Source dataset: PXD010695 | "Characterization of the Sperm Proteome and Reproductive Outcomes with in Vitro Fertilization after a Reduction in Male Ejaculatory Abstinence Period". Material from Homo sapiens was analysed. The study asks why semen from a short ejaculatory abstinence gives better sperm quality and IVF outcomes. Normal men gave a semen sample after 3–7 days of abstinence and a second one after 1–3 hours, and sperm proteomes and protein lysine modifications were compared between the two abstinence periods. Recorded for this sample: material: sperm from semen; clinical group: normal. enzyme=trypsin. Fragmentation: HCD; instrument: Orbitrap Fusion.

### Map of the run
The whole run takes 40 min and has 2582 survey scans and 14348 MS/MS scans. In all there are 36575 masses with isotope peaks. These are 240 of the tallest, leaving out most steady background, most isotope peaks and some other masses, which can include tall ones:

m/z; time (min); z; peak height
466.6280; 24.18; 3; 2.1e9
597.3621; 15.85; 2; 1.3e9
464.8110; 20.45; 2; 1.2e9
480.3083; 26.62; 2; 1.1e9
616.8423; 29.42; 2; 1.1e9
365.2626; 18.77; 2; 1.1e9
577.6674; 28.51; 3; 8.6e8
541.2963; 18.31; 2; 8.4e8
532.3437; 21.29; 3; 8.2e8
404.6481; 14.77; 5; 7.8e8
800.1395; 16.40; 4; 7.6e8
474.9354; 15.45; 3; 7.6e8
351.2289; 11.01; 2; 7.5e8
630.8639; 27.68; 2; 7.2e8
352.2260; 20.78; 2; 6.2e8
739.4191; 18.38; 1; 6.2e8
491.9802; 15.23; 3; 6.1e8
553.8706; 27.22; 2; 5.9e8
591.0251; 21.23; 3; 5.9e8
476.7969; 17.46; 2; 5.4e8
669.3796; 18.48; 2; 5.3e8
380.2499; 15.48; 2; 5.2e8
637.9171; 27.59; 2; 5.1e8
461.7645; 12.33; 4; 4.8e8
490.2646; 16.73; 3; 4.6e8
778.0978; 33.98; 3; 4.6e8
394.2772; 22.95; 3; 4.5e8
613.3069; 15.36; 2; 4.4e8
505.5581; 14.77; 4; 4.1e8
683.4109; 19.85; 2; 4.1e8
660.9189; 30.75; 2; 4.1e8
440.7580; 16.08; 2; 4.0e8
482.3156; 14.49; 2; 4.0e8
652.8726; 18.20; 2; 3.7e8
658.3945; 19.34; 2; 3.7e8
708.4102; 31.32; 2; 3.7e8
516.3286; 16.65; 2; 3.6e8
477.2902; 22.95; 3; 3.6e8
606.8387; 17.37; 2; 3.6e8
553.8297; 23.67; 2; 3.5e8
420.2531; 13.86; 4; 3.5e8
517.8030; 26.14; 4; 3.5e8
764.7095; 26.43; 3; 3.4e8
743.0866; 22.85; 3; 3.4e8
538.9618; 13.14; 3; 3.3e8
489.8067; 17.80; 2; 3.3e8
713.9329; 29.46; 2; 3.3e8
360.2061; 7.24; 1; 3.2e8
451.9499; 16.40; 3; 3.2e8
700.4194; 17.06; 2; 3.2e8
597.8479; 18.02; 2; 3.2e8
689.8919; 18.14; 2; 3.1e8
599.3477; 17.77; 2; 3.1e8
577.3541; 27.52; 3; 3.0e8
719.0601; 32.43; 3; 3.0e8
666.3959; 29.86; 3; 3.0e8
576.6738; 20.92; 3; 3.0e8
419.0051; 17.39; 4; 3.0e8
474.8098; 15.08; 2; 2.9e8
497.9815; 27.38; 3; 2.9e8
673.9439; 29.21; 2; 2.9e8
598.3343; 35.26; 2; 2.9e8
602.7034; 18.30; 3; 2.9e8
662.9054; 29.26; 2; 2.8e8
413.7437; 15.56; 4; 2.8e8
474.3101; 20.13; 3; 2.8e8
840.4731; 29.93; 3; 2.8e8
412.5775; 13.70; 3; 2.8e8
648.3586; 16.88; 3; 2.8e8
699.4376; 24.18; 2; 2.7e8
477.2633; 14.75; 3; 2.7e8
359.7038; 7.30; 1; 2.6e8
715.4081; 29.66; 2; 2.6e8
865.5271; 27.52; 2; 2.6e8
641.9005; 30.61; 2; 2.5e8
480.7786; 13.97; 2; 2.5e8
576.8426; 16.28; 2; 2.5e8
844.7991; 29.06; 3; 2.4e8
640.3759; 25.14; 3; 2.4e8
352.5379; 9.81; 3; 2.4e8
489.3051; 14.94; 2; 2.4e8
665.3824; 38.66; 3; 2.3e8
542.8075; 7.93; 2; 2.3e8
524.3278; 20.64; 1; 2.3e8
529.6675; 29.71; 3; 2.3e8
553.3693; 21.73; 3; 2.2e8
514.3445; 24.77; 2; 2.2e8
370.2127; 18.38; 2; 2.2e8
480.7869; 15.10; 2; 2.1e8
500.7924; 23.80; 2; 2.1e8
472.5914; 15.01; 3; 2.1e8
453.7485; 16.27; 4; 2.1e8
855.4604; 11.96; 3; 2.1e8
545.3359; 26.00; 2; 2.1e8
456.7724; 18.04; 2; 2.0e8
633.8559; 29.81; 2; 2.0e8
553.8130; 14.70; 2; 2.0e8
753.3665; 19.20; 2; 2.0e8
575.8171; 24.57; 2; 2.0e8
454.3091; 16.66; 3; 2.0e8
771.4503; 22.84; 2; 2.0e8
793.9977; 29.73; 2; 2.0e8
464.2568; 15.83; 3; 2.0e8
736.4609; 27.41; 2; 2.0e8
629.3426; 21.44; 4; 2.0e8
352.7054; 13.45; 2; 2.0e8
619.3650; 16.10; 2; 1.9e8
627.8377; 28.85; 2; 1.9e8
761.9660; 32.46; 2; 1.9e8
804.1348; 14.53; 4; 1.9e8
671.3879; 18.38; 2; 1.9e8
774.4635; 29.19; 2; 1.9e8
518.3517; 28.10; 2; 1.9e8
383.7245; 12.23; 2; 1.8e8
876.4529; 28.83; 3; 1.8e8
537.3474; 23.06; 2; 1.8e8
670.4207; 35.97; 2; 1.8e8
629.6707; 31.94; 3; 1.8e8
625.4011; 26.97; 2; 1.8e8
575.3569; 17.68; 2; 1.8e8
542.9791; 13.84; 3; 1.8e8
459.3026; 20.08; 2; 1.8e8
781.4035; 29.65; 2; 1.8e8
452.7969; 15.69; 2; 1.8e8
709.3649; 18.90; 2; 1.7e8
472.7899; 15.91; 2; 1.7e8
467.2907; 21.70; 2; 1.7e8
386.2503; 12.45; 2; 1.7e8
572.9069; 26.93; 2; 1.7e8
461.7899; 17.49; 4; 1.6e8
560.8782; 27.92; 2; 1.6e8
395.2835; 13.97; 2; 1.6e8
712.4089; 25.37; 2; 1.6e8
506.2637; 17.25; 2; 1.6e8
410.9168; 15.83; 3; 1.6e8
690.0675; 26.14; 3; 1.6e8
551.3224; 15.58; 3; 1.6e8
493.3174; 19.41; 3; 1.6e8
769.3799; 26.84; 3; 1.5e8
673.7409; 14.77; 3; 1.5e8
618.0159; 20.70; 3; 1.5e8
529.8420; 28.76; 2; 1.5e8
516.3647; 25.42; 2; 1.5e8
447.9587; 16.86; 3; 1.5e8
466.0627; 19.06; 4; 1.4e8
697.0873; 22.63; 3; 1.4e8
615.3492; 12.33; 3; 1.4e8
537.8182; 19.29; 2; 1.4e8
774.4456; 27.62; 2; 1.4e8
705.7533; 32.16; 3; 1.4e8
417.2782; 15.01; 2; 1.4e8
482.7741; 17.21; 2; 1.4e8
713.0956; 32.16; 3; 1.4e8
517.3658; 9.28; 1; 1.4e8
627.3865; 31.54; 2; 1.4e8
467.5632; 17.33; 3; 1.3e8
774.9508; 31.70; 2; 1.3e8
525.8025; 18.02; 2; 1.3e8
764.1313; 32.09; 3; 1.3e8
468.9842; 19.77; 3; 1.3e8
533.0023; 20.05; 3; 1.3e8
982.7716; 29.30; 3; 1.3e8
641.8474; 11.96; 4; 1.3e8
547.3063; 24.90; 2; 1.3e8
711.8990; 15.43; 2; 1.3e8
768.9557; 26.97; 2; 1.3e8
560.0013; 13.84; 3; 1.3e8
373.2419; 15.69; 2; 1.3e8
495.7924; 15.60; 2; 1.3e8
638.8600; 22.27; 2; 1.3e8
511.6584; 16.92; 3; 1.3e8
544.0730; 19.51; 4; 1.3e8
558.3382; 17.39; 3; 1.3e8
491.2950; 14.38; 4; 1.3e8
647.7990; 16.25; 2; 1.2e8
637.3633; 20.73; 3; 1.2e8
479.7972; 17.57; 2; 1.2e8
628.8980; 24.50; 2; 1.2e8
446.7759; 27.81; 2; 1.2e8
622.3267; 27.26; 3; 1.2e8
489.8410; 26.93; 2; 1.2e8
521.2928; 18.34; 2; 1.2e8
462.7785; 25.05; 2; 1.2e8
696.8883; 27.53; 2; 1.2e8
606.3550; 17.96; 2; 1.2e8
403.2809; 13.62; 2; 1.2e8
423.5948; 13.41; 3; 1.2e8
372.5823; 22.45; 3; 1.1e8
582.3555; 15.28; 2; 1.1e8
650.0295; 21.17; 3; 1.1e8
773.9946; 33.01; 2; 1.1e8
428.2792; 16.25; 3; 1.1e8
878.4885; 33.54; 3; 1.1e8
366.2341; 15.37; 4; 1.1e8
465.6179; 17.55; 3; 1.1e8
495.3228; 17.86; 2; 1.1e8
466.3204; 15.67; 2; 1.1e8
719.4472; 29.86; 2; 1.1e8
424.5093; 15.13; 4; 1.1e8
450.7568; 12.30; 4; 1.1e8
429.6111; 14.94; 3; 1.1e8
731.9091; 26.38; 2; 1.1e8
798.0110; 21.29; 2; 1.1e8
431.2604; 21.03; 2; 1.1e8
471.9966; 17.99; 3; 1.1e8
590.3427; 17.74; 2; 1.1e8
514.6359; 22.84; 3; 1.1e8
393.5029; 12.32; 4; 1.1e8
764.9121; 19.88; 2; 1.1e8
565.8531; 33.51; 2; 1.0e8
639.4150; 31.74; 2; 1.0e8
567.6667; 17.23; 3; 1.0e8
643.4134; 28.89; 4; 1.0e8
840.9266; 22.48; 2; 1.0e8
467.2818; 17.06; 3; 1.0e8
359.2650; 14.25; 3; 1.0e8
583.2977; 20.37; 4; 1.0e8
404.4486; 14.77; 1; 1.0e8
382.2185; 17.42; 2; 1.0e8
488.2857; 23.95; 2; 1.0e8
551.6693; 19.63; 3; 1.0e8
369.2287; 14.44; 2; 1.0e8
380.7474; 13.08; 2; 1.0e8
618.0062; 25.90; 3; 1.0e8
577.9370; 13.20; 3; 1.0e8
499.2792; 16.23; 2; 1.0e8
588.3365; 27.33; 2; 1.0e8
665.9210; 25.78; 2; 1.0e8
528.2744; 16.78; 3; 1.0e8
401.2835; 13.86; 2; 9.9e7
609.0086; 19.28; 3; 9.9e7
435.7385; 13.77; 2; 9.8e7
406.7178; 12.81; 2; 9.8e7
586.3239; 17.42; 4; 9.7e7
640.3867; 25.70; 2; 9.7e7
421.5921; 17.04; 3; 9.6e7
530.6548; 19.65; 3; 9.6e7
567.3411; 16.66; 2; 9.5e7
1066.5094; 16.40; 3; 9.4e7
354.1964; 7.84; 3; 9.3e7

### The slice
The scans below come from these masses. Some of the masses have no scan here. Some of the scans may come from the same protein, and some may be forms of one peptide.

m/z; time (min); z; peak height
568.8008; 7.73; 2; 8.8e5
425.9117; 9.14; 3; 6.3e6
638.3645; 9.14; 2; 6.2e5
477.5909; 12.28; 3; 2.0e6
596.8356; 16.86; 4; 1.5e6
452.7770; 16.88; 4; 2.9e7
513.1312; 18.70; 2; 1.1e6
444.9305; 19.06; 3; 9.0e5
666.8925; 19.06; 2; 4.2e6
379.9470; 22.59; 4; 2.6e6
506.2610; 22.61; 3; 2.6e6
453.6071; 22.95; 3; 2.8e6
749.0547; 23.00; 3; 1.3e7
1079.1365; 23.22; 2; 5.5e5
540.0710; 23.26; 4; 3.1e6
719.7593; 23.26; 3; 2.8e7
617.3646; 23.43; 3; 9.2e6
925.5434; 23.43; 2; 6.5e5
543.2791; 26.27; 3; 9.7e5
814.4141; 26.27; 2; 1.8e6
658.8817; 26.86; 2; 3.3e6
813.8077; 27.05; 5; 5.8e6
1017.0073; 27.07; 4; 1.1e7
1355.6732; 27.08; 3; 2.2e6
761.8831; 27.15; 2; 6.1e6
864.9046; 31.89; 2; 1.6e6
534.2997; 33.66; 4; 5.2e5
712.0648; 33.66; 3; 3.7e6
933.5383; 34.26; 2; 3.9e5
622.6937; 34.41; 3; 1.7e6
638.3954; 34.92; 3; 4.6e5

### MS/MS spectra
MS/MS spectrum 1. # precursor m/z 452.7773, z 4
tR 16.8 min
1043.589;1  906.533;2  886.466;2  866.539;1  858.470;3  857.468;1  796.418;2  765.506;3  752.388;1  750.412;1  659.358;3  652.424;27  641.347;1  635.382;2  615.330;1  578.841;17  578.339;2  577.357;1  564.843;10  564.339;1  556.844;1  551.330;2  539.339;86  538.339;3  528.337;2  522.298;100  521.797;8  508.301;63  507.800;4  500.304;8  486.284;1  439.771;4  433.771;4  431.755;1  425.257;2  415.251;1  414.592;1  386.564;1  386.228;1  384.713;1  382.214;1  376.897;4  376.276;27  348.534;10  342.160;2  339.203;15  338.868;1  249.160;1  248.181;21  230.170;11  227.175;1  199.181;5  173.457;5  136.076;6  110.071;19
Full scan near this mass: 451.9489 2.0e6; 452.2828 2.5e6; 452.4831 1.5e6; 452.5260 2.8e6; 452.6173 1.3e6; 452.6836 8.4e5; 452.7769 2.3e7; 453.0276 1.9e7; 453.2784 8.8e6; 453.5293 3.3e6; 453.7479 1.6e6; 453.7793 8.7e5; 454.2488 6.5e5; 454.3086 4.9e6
Labelled peaks:
539.339: y2
652.424: y3
376.276: y1
230.170: intact tag
136.076: imm Y
765.506: y4
Match: [+229.1629]-IC[+57.0215]LDLQALLYK[+229.1629]
Estimated confidence: 35%
Alternative assignments: another sequence or form (confidence 65%)

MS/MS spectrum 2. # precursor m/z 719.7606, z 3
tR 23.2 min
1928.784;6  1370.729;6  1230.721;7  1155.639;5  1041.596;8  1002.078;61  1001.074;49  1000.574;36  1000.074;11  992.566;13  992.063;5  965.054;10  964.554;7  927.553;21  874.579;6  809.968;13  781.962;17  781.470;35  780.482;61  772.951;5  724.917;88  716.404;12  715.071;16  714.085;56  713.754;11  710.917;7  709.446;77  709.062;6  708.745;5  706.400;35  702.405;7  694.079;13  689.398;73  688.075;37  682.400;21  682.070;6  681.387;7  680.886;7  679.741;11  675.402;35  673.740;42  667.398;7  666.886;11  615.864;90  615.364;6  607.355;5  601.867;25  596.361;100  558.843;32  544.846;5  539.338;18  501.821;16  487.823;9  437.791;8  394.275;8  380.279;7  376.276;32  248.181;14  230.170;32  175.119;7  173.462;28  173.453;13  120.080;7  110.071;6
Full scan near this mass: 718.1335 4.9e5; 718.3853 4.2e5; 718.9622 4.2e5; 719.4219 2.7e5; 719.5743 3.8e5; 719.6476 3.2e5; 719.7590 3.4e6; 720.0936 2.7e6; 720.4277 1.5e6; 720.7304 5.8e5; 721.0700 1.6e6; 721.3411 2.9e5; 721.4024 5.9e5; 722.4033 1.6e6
Labelled peaks:
596.361: y3
615.864: b7 2+
724.917: b9 2+
709.446: y4
689.398: b8 2+
780.482: y5
714.085: prec-NH3 3+
230.170: intact tag
558.843: b6 2+
376.276: y1
927.553: y6
539.338: y2
501.821: b5 2+
809.968: b11 2+
716.404: b9-NH3 2+
713.754: prec-H2O 3+
437.791: b4 2+
1041.596: y7
394.275: b3 2+
681.387: b8-NH3 2+ isotope
120.080: imm F
680.886: b8-NH3 2+
1230.721: b7
1370.729: y10
874.579: b4
1155.639: y8
607.355: b7-NH3 2+
772.951: b10-NH3 2+
Match: [+229.1629]-SK[+229.1629]LSQNNFALGYK[+229.1629]
Estimated confidence: 99%

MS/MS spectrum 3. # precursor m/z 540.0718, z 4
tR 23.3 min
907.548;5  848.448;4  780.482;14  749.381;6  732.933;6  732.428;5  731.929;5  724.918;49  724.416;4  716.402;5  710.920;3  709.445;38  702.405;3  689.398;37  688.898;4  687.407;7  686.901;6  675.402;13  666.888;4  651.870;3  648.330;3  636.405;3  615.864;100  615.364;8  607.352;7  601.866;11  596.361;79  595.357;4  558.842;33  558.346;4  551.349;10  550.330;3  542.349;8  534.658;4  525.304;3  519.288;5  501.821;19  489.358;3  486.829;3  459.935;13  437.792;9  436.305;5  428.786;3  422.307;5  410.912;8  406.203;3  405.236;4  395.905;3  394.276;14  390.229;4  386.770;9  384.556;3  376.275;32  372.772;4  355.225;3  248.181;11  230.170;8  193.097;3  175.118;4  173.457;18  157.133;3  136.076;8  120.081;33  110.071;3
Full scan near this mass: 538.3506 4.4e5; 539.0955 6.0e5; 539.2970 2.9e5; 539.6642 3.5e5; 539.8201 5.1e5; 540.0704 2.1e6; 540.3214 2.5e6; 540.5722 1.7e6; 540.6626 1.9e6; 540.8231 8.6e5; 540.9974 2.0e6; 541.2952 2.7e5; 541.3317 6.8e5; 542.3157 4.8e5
Same neutral mass as scan 2, at another charge and at about the same time. Shared peaks include that scan's b6 2+, b7 2+, b8 2+, b9 2+, y1, y3, y4 and y5.
Labelled peaks:
615.864: b7 2+
596.361: y3
724.918: b9 2+
709.445: y4
689.398: b8 2+
120.081: imm F
558.842: b6 2+
376.275: y1
501.821: b5 2+
780.482: y5
394.276: b3 2+
437.792: b4 2+
136.076: imm Y
230.170: intact tag
607.352: b7-NH3 2+
716.402: b9-NH3 2+
428.786: b4-H2O 2+
550.330: b6-NH3 2+
355.225: y4 2+
Match: [+229.1629]-SK[+229.1629]LSQNNFALGYK[+229.1629]
Estimated confidence: 99%

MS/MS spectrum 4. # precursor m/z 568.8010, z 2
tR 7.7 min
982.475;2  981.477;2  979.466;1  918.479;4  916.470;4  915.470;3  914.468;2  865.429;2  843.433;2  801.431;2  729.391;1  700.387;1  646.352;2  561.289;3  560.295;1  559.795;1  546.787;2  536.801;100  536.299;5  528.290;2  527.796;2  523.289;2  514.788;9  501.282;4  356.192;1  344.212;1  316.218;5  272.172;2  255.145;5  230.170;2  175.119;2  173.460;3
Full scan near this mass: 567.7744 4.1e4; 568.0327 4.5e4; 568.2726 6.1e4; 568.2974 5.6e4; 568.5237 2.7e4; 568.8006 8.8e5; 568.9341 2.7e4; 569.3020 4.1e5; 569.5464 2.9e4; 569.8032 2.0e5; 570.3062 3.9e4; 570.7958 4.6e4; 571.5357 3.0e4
Labelled peaks:
536.801: prec-CH4SO 2+
316.218: a1
255.145: y2-NH3
865.429: b6
801.431: b6-CH4SO
230.170: intact tag
646.352: y6
175.119: y1
272.172: y2
344.212: b1
729.391: y7-CH4SO
356.192: y3-NH3
700.387: b5-CH4SO
560.295: prec-H2O 2+ isotope
559.795: prec-H2O 2+
Match: [+229.1629]-NM[+15.9949]ATTTPR
Estimated confidence: 90%

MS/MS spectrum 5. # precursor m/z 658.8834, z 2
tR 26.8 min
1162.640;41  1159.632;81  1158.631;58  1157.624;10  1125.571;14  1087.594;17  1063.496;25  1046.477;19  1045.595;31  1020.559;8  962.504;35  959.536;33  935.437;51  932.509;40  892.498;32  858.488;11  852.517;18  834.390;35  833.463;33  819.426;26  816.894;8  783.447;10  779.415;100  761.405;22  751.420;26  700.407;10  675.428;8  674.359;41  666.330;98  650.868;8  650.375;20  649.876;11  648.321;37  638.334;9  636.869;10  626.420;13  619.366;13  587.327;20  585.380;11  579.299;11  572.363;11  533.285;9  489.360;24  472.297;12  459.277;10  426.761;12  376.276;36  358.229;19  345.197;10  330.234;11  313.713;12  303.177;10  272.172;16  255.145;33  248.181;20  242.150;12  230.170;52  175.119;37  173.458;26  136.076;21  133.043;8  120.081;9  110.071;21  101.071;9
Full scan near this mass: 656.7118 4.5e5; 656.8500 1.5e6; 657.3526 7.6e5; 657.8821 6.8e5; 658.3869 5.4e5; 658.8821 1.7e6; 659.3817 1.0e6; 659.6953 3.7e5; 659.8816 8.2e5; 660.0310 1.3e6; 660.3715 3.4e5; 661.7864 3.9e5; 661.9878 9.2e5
Labelled peaks:
230.170: intact tag
932.509: b6
175.119: y1
255.145: y2-NH3
959.536: y8
1045.595: b7
819.426: b5
650.375: prec-NH3 2+
358.229: b1
272.172: y2
330.234: a1
572.363: b3
858.488: y7
649.876: prec-H2O 2+
459.277: b2
101.071: imm Q
133.043: imm C(cam)
Match: [+229.1629]-QTLC[+57.0215]SLLPR
Estimated confidence: 99%

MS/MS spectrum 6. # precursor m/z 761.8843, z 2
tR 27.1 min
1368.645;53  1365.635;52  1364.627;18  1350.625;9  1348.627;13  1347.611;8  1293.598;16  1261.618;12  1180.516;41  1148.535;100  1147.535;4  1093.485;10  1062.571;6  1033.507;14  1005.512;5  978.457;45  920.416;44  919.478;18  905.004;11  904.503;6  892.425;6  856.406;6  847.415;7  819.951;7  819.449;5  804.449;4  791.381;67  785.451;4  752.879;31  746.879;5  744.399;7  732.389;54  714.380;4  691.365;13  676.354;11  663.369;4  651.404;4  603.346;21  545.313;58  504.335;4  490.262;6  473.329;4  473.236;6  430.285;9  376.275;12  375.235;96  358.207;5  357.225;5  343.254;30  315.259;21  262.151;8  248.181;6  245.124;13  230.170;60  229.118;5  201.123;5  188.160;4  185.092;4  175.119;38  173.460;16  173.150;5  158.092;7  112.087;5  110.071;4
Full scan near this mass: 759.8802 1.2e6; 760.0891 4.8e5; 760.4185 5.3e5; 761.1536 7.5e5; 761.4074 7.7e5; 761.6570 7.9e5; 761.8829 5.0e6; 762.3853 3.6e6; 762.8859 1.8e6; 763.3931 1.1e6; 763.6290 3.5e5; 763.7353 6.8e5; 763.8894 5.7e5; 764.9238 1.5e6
Labelled peaks:
1148.535: b8
375.235: y3
791.381: b5
230.170: intact tag
545.313: b3
732.389: y6
978.457: y8
920.416: b6
1180.516: y10
175.119: y1
752.879: prec-H2O 2+
343.254: b1
603.346: y5
315.259: a1
1033.507: b7
245.124: y2-NH3
1261.618: b9
676.354: b4
1093.485: y9
430.285: b2
262.151: y2
158.092: y1-NH3
847.415: y7
490.262: y4
892.425: a6
473.236: y4-NH3
201.123: internal-LS
229.118: internal-LD
358.207: y3-NH3
112.087: imm R-NH3
357.225: y3-H2O
1005.512: a7
714.380: y6-H2O
Match: [+229.1629]-LSDMDELDLSR
Estimated confidence: 99%

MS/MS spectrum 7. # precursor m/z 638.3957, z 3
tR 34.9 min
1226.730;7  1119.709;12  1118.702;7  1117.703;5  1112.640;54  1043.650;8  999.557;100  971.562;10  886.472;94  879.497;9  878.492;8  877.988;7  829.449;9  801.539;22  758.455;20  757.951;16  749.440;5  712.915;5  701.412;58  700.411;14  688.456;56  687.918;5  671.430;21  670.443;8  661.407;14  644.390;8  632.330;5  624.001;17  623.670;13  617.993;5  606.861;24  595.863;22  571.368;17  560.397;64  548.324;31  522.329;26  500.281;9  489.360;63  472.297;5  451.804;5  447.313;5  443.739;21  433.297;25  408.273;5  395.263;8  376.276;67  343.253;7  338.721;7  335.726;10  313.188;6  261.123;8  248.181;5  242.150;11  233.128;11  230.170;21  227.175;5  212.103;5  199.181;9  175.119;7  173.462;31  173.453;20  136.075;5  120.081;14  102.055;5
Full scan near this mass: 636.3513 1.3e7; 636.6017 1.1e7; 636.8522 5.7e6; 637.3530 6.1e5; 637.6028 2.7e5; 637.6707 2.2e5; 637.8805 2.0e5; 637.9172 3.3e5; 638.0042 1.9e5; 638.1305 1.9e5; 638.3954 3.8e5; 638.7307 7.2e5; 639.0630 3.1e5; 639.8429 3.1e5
Labelled peaks:
999.557: b7
886.472: b6
376.276: y1
560.397: y3
489.360: y2
688.456: y4
1112.640: b8
801.539: y5
230.170: intact tag
671.430: y4-NH3
571.368: b3
700.411: b4
242.150: internal-IQ
971.562: a7
829.449: b5
199.181: internal-LL-CO
670.443: y4-H2O
313.188: internal-IQA
227.175: internal-LL
472.297: b2
102.055: imm E
Match: [+229.1629]-ELVEEGLLIQALK[+229.1629]
Estimated confidence: 99%

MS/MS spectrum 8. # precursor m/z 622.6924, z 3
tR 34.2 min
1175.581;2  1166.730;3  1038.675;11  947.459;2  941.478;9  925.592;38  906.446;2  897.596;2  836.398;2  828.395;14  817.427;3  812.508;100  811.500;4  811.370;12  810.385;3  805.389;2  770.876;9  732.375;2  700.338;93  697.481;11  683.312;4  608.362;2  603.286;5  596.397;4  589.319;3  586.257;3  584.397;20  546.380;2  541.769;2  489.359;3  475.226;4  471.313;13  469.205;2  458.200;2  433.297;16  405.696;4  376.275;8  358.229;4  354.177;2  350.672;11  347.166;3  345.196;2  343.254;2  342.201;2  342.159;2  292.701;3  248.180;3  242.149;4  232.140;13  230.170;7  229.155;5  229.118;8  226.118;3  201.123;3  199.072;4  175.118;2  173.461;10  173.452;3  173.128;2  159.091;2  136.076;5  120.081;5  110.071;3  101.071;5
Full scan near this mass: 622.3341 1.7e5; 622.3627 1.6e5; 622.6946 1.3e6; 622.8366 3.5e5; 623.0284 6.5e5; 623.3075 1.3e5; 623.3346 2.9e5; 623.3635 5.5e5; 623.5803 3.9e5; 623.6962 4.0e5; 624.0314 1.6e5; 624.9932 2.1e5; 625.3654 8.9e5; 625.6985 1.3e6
Labelled peaks:
812.508: b5
700.338: y6
925.592: b6
584.397: b3
828.395: y7
232.140: y2
471.313: b2
811.370: y7-NH3
1038.675: b7
350.672: y6 2+
697.481: b4
941.478: y8
229.118: internal-LD
230.170: intact tag
101.071: imm Q
603.286: y5
242.149: internal-LQ
475.226: y4
683.312: y6-NH3
358.229: b1
226.118: internal-QP
201.123: internal-LD-CO
1166.730: b8
586.257: y5-NH3
347.166: y3
342.159: y6-NH3 2+
175.118: y1
354.177: internal-QPQ
469.205: internal-PQQN[+0.9840]
897.596: a6
342.201: internal-LLD
458.200: y4-NH3
Match: [+229.1629]-QLLLDILQPQQN[+0.9840]GR
Estimated confidence: 99%

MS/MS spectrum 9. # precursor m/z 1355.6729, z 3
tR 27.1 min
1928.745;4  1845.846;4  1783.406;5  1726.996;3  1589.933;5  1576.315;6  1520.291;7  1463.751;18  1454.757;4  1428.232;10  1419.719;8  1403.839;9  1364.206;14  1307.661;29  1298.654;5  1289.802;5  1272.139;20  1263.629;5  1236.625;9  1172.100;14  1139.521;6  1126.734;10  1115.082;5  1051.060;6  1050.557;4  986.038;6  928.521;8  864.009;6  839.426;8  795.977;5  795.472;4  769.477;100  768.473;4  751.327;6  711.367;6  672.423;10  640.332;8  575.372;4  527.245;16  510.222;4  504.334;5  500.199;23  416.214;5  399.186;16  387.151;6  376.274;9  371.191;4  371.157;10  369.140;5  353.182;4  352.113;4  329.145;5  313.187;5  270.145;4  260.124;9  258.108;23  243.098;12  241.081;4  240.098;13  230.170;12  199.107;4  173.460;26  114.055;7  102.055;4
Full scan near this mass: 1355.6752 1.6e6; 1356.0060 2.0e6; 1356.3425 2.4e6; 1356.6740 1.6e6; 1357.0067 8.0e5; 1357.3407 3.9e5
Labelled peaks:
769.477: y5
1307.661: y19 2+
258.108: internal-EQ
500.199: b4
1272.139: y18 2+
1463.751: y22 2+
527.245: internal-PTAEQ
399.186: internal-EPTA
1172.100: y16 2+
1364.206: y20 2+
240.098: internal-EQ-H2O
243.098: b2
230.170: intact tag
672.423: y4
1126.734: y6
371.157: b3
1428.232: y21 2+
1236.625: y17 2+
1403.839: y8
376.274: y1
928.521: y12 2+
1419.719: y21-NH3 2+
640.332: internal-PTAEQL
1520.291: y23 2+
114.055: b1
1051.060: y14 2+ isotope
751.327: b7-H2O
387.151: internal-EQE
986.038: y13 2+
864.009: y11 2+
1139.521: b10
1263.629: y18-NH3 2+
1783.406: y28 2+
369.140: internal-EQE-H2O
1298.654: y19-H2O 2+
1589.933: y10
795.977: y10 2+ isotope
313.187: internal-QLA
1289.802: y7
504.334: y2
1115.082: y15 2+
329.145: internal-AEQ
1454.757: y22-H2O 2+
199.107: internal-PT
371.191: internal-EQL
270.145: internal-PTA
353.182: internal-EQL-H2O
795.472: y10 2+
1050.557: y14 2+
102.055: imm E
575.372: y3
1726.996: y11
Match: [+42.0106]-AEQEPTAEQLAQIAAENEEDEHSVNYK[+229.1629]PPAQK[+229.1629]
Estimated confidence: 99%

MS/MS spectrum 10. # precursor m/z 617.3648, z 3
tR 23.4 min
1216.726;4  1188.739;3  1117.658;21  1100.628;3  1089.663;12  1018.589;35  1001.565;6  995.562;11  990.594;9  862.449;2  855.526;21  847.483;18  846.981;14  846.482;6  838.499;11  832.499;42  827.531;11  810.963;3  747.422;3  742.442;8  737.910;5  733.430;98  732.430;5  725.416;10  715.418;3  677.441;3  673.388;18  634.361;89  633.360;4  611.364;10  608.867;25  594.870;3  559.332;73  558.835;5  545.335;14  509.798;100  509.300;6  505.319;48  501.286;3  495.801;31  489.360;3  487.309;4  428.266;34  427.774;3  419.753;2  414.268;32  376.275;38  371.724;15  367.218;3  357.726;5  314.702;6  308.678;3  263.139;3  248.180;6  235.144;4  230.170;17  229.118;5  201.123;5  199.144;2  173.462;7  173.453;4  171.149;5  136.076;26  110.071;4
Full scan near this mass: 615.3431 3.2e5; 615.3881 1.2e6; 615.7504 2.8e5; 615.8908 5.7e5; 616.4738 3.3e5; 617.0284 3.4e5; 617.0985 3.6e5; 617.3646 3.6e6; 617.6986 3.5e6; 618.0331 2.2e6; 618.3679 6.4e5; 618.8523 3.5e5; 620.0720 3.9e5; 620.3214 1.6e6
Labelled peaks:
509.798: b6 2+
733.430: y4
634.361: y3
559.332: b7 2+
505.319: y2
832.499: y5
376.275: y1
1018.589: b6
428.266: b5 2+
136.076: imm Y
608.867: b8 2+
855.526: b5
1117.658: b7
673.388: b9 2+
230.170: intact tag
371.724: b4 2+
1089.663: a7
838.499: b5-NH3
827.531: a5
995.562: y6
725.416: b4-NH3
611.364: prec-H2O 3+
990.594: a6
742.442: b4
314.702: b3 2+
1001.565: b6-NH3
229.118: internal-VE
737.910: b10 2+
171.149: internal-VV-CO
201.123: internal-VE-CO
1216.726: b8
235.144: internal-YV-CO
487.309: y2-H2O
263.139: internal-YV
501.286: b6-NH3 2+
1100.628: b7-NH3
715.418: y4-H2O
367.218: y4 2+
308.678: y3-H2O 2+
199.144: internal-VV
419.753: b5-NH3 2+
Match: [+229.1629]-RLENLYVVEEK[+229.1629]
Estimated confidence: 99%

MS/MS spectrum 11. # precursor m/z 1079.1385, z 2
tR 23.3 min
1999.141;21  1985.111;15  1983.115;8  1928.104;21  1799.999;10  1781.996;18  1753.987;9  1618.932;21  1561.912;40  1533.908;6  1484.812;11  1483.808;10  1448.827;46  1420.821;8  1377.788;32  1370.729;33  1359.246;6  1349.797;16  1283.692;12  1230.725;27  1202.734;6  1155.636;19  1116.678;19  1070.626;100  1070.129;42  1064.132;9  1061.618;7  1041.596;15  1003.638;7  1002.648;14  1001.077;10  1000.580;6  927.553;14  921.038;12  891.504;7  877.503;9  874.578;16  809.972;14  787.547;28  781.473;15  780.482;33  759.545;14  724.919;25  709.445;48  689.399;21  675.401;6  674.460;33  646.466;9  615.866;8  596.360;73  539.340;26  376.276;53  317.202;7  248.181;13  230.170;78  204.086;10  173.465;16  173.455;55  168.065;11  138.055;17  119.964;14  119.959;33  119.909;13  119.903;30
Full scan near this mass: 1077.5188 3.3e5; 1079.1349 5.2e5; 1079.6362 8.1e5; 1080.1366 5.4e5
Same neutral mass as scan 2, at another charge and at about the same time. Recurring here: scan 2's y2, y3, y4, y5, y6, y7, y8 and y10.
Labelled peaks:
1070.626: prec-NH3 2+
230.170: intact tag
596.360: y3
376.276: y1
709.445: y4
1448.827: b9
1070.129: prec-H2O 2+
1561.912: b10
674.460: b2
780.482: y5
1370.729: y10
1377.788: b8
787.547: b3
1230.725: b7
539.340: y2
724.919: b9 2+
1618.932: b11
689.399: b8 2+
1155.636: y8
1116.678: b6
1781.996: b12
1349.797: a8
874.578: b4
1041.596: y7
927.553: y6
809.972: b11 2+
759.545: a3
1283.692: y9
921.038: y12 2+
1484.812: y11 isotope
1483.808: y11
646.466: a2
615.866: b7 2+
891.504: b12 2+
317.202: b1
1533.908: a10
1202.734: a7
Match: [+229.1629]-SK[+229.1629]LSQNNFALGYK[+229.1629]
Estimated confidence: 99%

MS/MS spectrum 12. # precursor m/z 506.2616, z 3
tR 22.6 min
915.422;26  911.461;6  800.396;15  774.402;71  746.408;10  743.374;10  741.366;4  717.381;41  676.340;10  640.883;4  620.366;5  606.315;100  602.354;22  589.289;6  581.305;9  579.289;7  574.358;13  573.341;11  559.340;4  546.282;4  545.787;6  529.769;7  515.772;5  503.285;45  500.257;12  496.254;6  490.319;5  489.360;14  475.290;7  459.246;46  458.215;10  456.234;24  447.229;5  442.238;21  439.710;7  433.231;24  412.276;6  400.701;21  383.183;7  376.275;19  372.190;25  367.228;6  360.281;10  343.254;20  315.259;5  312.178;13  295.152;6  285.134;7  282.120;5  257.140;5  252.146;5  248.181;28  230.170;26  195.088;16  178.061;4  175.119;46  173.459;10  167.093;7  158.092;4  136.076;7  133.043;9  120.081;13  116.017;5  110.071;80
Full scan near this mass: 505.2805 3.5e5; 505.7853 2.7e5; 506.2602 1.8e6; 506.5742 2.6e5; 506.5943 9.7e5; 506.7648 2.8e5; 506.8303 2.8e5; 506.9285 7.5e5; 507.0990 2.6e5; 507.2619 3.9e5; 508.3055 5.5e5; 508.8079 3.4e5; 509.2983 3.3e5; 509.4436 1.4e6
Labelled peaks:
606.315: y4
110.071: imm H
774.402: b5
175.119: y1
459.246: y3
503.285: b2
717.381: b4
230.170: intact tag
915.422: y7
372.190: y5 2+
456.234: b6 2+
602.354: b3
400.701: y6 2+
343.254: b1
195.088: internal-GH
800.396: y6
312.178: y2
120.081: imm F
574.358: a3
500.257: prec-H2O 3+
458.215: y7 2+
746.408: a5
743.374: y5
133.043: imm C(cam)
285.134: internal-HF
529.769: b7 2+
475.290: a2
167.093: internal-GH-CO
589.289: y4-NH3
911.461: b6
295.152: y2-NH3
447.229: b6-H2O 2+
257.140: internal-HF-CO
315.259: a1
158.092: y1-NH3
Match: [+229.1629]-LC[+57.0215]VN[+0.9840]GHFFHR
Estimated confidence: 99%

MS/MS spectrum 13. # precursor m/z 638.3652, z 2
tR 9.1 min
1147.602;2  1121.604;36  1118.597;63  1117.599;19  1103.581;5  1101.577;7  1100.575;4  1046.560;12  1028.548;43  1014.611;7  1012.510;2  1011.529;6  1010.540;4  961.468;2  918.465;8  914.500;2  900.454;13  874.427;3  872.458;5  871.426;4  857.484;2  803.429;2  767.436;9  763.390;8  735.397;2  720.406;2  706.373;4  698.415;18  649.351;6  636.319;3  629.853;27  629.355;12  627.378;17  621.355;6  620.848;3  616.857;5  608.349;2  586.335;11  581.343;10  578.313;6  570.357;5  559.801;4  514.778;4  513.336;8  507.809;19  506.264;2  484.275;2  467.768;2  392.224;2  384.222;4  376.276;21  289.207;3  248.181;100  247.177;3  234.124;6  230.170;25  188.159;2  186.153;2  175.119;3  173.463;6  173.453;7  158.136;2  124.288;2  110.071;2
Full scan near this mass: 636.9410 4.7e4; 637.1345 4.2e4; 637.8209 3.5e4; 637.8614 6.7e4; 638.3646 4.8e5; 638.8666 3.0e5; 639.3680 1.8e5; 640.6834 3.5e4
Labelled peaks:
629.853: prec-NH3 2+
230.170: intact tag
376.276: y1
698.415: y5
627.378: y4
900.454: b7
629.355: prec-H2O 2+
767.436: y6-H2O
763.390: b6
513.336: y2
649.351: b4
578.313: b3
621.355: a4
872.458: a7
570.357: y3
384.222: y6-H2O 2+
706.373: b5
110.071: imm H
735.397: a6
914.500: y7-H2O
Match: [+229.1629]-NFSAGGHK[+229.1629]
Estimated confidence: 99%

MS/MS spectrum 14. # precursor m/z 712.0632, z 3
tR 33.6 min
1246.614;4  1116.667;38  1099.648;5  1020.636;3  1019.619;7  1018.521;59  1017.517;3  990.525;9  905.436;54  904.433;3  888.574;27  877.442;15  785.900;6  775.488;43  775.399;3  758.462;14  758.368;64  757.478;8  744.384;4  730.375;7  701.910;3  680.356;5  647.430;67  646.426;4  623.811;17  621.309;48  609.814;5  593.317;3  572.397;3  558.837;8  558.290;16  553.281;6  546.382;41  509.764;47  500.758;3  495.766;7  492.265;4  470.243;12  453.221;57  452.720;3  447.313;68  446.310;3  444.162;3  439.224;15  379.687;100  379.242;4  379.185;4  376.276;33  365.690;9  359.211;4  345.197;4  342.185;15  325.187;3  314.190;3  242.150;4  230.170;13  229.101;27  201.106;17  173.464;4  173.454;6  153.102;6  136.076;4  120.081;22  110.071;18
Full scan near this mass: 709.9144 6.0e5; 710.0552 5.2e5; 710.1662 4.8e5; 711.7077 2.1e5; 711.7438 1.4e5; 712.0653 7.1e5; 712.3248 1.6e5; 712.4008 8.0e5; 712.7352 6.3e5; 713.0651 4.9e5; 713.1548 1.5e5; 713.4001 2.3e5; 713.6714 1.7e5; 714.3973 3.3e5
Labelled peaks:
379.687: b4 2+
447.313: y2
647.430: y4
758.368: b4
1018.521: b6
453.221: b5 2+
905.436: b5
621.309: b3
509.764: b6 2+
775.488: y5
546.382: y3
1116.667: y8
376.276: y1
888.574: y6
229.101: internal-PM
120.081: imm F
110.071: imm H
623.811: b8 2+
201.106: internal-PM-CO
558.290: b7 2+
877.442: a5
342.185: internal-LPM
758.462: y5-NH3
230.170: intact tag
470.243: internal-PMLQ
990.525: a6
757.478: y5-H2O
558.837: y8 2+
1019.619: y7
730.375: a4
785.900: b11-H2O 2+
680.356: b9 2+
1099.648: y8-NH3
1246.614: b8
492.265: b2
242.150: internal-LQ
345.197: b1
744.384: b10 2+
379.242: y5-H2O 2+
593.317: a3
500.758: b6-H2O 2+
Match: [+229.1629]-DFEHFLPMLQTVAK[+229.1629]
Estimated confidence: 99%

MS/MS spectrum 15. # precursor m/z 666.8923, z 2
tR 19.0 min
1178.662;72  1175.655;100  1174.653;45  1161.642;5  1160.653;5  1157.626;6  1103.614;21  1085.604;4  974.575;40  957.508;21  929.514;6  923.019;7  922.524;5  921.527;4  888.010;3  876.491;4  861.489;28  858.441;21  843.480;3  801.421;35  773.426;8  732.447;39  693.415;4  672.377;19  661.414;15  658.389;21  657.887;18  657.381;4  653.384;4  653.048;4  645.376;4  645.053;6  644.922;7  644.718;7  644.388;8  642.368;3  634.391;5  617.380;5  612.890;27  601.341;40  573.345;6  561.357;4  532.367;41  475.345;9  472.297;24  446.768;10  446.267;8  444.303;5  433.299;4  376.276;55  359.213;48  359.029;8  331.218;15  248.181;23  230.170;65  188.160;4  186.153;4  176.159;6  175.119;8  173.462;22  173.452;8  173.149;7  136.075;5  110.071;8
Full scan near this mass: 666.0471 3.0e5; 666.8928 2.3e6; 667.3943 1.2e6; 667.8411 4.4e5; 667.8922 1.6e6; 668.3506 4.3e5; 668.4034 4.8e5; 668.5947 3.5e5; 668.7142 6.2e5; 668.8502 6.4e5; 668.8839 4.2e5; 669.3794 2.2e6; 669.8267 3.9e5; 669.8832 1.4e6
Labelled peaks:
230.170: intact tag
376.276: y1
359.213: b1
532.367: y3
974.575: y7
601.341: b3
732.447: y5
801.421: b5
861.489: y6
472.297: b2
957.508: b7
658.389: prec-H2O 2+ isotope
858.441: b6
672.377: b4
657.887: prec-H2O 2+
331.218: a1
661.414: y4
475.345: y2
644.388: y4-NH3
773.426: a5
929.514: a7
573.345: a3
444.303: a2
843.480: y6-H2O
Match: [+229.1629]-ELEAEGVK[+229.1629]
Estimated confidence: 99%

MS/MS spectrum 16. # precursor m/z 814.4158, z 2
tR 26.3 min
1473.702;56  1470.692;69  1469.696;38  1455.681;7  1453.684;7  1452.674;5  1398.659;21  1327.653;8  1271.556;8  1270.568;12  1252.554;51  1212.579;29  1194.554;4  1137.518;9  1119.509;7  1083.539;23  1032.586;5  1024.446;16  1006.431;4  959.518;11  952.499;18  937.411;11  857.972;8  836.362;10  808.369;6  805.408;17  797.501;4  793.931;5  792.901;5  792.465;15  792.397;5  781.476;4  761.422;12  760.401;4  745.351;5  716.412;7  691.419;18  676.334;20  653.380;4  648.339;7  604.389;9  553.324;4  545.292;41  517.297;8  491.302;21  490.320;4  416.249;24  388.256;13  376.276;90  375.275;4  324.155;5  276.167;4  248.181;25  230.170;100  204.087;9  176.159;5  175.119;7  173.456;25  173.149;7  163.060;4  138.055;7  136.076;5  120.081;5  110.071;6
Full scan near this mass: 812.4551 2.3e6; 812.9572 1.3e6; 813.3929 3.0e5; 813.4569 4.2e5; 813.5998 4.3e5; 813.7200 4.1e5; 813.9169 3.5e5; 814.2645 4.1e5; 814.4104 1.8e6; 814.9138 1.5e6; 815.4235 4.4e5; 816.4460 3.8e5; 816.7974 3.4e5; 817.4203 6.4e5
Labelled peaks:
230.170: intact tag
376.276: y1
1252.554: b8
545.292: b2
1212.579: y8
416.249: b1
1083.539: y7
491.302: y2
676.334: b3
952.499: y6
691.419: y4
805.408: prec-H2O 2+
1024.446: b6
792.465: y5
388.256: a1
937.411: b5
836.362: b4
1137.518: b7
604.389: y3
517.297: a2
648.339: a3
1119.509: b7-H2O
808.369: a4
1006.431: b6-H2O
Match: [+229.1629]-WEMC[+57.0215]TSIDK[+229.1629]
Estimated confidence: 99%

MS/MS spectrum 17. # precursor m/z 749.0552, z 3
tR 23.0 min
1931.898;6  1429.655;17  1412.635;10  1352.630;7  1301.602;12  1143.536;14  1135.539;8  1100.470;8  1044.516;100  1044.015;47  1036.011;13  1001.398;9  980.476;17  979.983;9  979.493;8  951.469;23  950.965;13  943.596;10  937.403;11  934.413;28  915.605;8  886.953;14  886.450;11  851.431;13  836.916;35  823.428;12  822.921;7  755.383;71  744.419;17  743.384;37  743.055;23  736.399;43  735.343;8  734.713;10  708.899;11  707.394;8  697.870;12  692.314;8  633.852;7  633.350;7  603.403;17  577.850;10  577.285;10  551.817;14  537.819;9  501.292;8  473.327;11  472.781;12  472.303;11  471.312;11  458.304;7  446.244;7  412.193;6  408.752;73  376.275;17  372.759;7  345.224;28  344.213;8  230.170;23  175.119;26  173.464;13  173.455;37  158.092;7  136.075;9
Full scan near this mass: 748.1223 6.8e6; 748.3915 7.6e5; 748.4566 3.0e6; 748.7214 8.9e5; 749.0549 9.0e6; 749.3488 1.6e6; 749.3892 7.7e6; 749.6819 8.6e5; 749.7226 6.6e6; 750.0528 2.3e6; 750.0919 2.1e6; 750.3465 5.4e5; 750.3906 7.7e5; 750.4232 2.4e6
Labelled peaks:
408.752: b3 2+
755.383: b9 2+
736.399: y6
743.384: prec-NH3 3+
836.916: b10 2+
345.224: y3
175.119: y1
743.055: prec-H2O 3+
951.469: y14 2+
230.170: intact tag
1429.655: y12
980.476: y8
551.817: b6 2+
1143.536: y9
886.953: b11 2+ isotope
851.431: y7
950.965: b12 2+
697.870: b8 2+
1301.602: y11
472.781: b4 2+
886.450: b11 2+
1412.635: y12-NH3
136.075: imm Y
501.292: b5 2+
344.213: b1
158.092: y1-NH3
633.852: b7 2+ isotope
633.350: b7 2+
Match: [+229.1629]-NK[+229.1629]DQGTYEDYVEGLR
Estimated confidence: 99%

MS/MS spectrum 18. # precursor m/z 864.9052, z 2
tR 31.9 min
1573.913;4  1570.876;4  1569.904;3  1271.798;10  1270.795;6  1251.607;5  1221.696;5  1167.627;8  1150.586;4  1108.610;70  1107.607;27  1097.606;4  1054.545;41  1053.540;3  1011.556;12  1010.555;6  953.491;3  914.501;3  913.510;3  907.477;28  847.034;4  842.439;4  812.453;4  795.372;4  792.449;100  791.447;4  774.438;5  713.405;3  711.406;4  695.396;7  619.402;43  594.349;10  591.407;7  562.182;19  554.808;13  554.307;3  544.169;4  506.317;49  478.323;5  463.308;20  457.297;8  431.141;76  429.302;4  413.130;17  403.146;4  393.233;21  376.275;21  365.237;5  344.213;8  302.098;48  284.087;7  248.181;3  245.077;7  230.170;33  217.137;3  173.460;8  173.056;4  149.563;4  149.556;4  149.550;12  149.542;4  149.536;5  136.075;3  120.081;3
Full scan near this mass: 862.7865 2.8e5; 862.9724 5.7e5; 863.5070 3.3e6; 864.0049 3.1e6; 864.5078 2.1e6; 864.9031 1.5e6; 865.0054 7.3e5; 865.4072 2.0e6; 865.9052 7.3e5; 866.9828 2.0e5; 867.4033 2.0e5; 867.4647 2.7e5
Labelled peaks:
792.449: y5
431.141: b4
302.098: b3
1054.545: y7
230.170: intact tag
907.477: y6
376.275: y1
463.308: y2
562.182: b5
413.130: b4-H2O
594.349: y3
1167.627: y8
284.087: b3-H2O
245.077: internal-DE
695.396: y4
774.438: y5-H2O
403.146: a4
544.169: b5-H2O
173.056: internal-GD
120.081: imm F
Match: [+42.0106]-SGDEMIFDPTMSK[+229.1629]
Estimated confidence: 99%
Probably co-isolated: [+229.1629]-YLIPPTTGFMK[+229.1629] (2+, m/z 863.50): b2 506.317, b3 619.402, y4 711.406, y5 812.453, y7 1010.555, y8 1107.607

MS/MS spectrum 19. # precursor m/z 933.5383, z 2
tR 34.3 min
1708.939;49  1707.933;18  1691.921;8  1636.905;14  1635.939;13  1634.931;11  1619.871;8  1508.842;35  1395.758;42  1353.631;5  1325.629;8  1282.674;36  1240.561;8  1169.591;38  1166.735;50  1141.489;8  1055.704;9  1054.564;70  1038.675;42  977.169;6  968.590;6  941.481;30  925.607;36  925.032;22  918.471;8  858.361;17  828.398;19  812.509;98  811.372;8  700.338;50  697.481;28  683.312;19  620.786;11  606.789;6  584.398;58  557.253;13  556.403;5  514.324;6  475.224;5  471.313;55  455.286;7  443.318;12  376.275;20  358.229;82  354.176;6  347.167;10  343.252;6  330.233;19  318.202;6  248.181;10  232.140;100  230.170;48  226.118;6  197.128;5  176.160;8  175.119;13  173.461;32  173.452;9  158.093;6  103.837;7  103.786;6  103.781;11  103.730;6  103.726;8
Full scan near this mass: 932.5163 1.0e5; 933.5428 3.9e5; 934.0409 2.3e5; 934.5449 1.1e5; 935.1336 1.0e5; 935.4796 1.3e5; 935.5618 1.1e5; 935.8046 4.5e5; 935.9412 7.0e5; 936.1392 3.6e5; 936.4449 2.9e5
The same neutral mass as scan 8, at another charge and at about the same time. Shared peaks include that scan's b8, y1, y2, y3, y4, y6, y7 and y8.
Labelled peaks:
232.140: y2
812.509: b5
358.229: b1
1054.564: y9
584.398: b3
471.313: b2
700.338: y6
1166.735: b8
230.170: intact tag
1395.758: y12
1038.675: b7
1169.591: y10
1282.674: y11
1508.842: y13
941.481: y8
697.481: b4
330.233: a1
828.398: y7
683.312: y6-NH3
1635.939: b12 isotope
175.119: y1
443.318: a2
1634.931: b12
347.167: y3
811.372: y7-NH3
455.286: internal-LLLD
158.093: y1-NH3
354.176: internal-QPQ
226.118: internal-QP
556.403: a3
475.224: y4
Match: [+229.1629]-QLLLDILQPQQN[+0.9840]GR
Estimated confidence: 99%

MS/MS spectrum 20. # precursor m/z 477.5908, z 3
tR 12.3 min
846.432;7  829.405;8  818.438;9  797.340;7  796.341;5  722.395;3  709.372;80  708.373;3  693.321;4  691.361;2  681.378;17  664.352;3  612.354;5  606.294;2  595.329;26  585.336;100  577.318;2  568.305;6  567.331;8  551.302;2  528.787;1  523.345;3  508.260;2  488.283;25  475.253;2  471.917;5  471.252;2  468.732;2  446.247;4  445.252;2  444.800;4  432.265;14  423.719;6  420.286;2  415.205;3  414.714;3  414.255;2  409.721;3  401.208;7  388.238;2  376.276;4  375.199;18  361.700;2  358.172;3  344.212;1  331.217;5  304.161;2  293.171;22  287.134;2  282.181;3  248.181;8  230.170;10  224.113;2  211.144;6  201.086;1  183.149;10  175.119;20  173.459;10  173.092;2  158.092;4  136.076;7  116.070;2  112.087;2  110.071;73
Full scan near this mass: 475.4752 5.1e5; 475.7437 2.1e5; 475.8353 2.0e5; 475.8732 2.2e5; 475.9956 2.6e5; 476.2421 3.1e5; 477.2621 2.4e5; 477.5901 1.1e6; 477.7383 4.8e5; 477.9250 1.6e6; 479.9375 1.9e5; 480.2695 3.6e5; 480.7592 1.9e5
Labelled peaks:
585.336: y5
709.372: b4
110.071: imm H
595.329: b3
488.283: y4
293.171: y5 2+
175.119: y1
375.199: y3
681.378: a4
432.265: b2
230.170: intact tag
183.149: internal-PL-CO
818.438: a5
567.331: a3
829.405: b5-NH3
846.432: b5
136.076: imm Y
423.719: b5 2+
211.144: internal-PL
568.305: y5-NH3
471.917: prec-NH3 3+
331.217: b1
158.092: y1-NH3
722.395: y6
409.721: y7-H2O 2+
414.714: b5-H2O 2+
415.205: b5-NH3 2+
282.181: internal-PLA
358.172: y3-NH3
112.087: imm R-NH3
361.700: y6 2+
577.318: b3-H2O
287.134: y2-NH3
414.255: b2-H2O
691.361: b4-H2O
304.161: y2
471.252: y4-NH3
173.092: internal-AE-CO
528.787: b7 2+
201.086: internal-AE
Match: [+229.1629]-TTYNHPLAER
Estimated confidence: 99%

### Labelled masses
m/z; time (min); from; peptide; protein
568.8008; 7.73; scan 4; [+229.1629]-NM[+15.9949]ATTTPR; LRRC18
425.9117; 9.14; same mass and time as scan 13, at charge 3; [+229.1629]-NFSAGGHK[+229.1629]; VDAC3
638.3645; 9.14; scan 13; [+229.1629]-NFSAGGHK[+229.1629]; VDAC3
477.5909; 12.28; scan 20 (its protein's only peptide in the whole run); [+229.1629]-TTYNHPLAER; CLEC16A (rests on one peptide)
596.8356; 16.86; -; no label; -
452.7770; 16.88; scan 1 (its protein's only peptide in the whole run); [+229.1629]-IC[+57.0215]LDLQALLYK[+229.1629] (only a guess); PF4V1, if the peptide is right (rests on one peptide)
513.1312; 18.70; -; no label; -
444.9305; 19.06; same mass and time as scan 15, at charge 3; [+229.1629]-ELEAEGVK[+229.1629]; MICAL1
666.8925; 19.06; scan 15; [+229.1629]-ELEAEGVK[+229.1629]; MICAL1
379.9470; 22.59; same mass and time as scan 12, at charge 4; [+229.1629]-LC[+57.0215]VN[+0.9840]GHFFHR; MICAL1
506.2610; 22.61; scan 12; [+229.1629]-LC[+57.0215]VN[+0.9840]GHFFHR; MICAL1
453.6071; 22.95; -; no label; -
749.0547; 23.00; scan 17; [+229.1629]-NK[+229.1629]DQGTYEDYVEGLR; MYL6
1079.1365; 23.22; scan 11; [+229.1629]-SK[+229.1629]LSQNNFALGYK[+229.1629]; VDAC3
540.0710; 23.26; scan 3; [+229.1629]-SK[+229.1629]LSQNNFALGYK[+229.1629]; VDAC3
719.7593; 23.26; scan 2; [+229.1629]-SK[+229.1629]LSQNNFALGYK[+229.1629]; VDAC3
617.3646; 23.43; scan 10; [+229.1629]-RLENLYVVEEK[+229.1629]; LRRC18
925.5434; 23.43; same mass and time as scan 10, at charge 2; [+229.1629]-RLENLYVVEEK[+229.1629]; LRRC18
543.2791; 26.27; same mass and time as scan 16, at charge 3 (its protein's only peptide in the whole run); [+229.1629]-WEMC[+57.0215]TSIDK[+229.1629]; FUCA1 (rests on one peptide)
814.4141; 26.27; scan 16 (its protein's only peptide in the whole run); [+229.1629]-WEMC[+57.0215]TSIDK[+229.1629]; FUCA1 (rests on one peptide)
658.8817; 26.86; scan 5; [+229.1629]-QTLC[+57.0215]SLLPR; PHKB
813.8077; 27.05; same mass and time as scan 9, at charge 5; [+42.0106]-AEQEPTAEQLAQIAAENEEDEHSVNYK[+229.1629]PPAQK[+229.1629]; ARHGDIA
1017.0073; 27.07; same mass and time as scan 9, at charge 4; [+42.0106]-AEQEPTAEQLAQIAAENEEDEHSVNYK[+229.1629]PPAQK[+229.1629]; ARHGDIA
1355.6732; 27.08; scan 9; [+42.0106]-AEQEPTAEQLAQIAAENEEDEHSVNYK[+229.1629]PPAQK[+229.1629]; ARHGDIA
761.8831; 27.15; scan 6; [+229.1629]-LSDMDELDLSR; LRRC18
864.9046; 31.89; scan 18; [+42.0106]-SGDEMIFDPTMSK[+229.1629]; EIF2S2
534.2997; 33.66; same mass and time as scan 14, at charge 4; [+229.1629]-DFEHFLPMLQTVAK[+229.1629]; MYL6
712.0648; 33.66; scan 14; [+229.1629]-DFEHFLPMLQTVAK[+229.1629]; MYL6
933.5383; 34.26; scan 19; [+229.1629]-QLLLDILQPQQN[+0.9840]GR; PHKB
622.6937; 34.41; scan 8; [+229.1629]-QLLLDILQPQQN[+0.9840]GR; PHKB
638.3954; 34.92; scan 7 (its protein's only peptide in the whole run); [+229.1629]-ELVEEGLLIQALK[+229.1629]; IQCA1 (rests on one peptide)

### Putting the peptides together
- Scans 2, 3, 11 and 13: 2 peptides of Non-selective voltage-gated ion channel VDAC3 (VDAC3, Q9Y277). These scans cover residues 162-174 and 267-274 of its 283 residues.
- Scans 4, 6 and 10: 3 peptides of Leucine-rich repeat-containing protein 18 (LRRC18, Q8N456). These scans cover residues 49-59, 194-204 and 226-233 of its 261 residues.
- Scans 5, 8 and 19: 2 peptides of Phosphorylase b kinase regulatory subunit beta (PHKB, Q93100). These scans cover residues 277-285 and 909-922 of its 1093 residues.
- Scans 12 and 15: 2 peptides of [F-actin]-monooxygenase MICAL1 (MICAL1, Q8TDZ2). These scans cover residues 710-719 and 944-951 of its 1067 residues.
- Scans 14 and 17: 2 peptides of Myosin light polypeptide 6 (MYL6, P60660). These scans cover residues 66-94 of its 151 residues.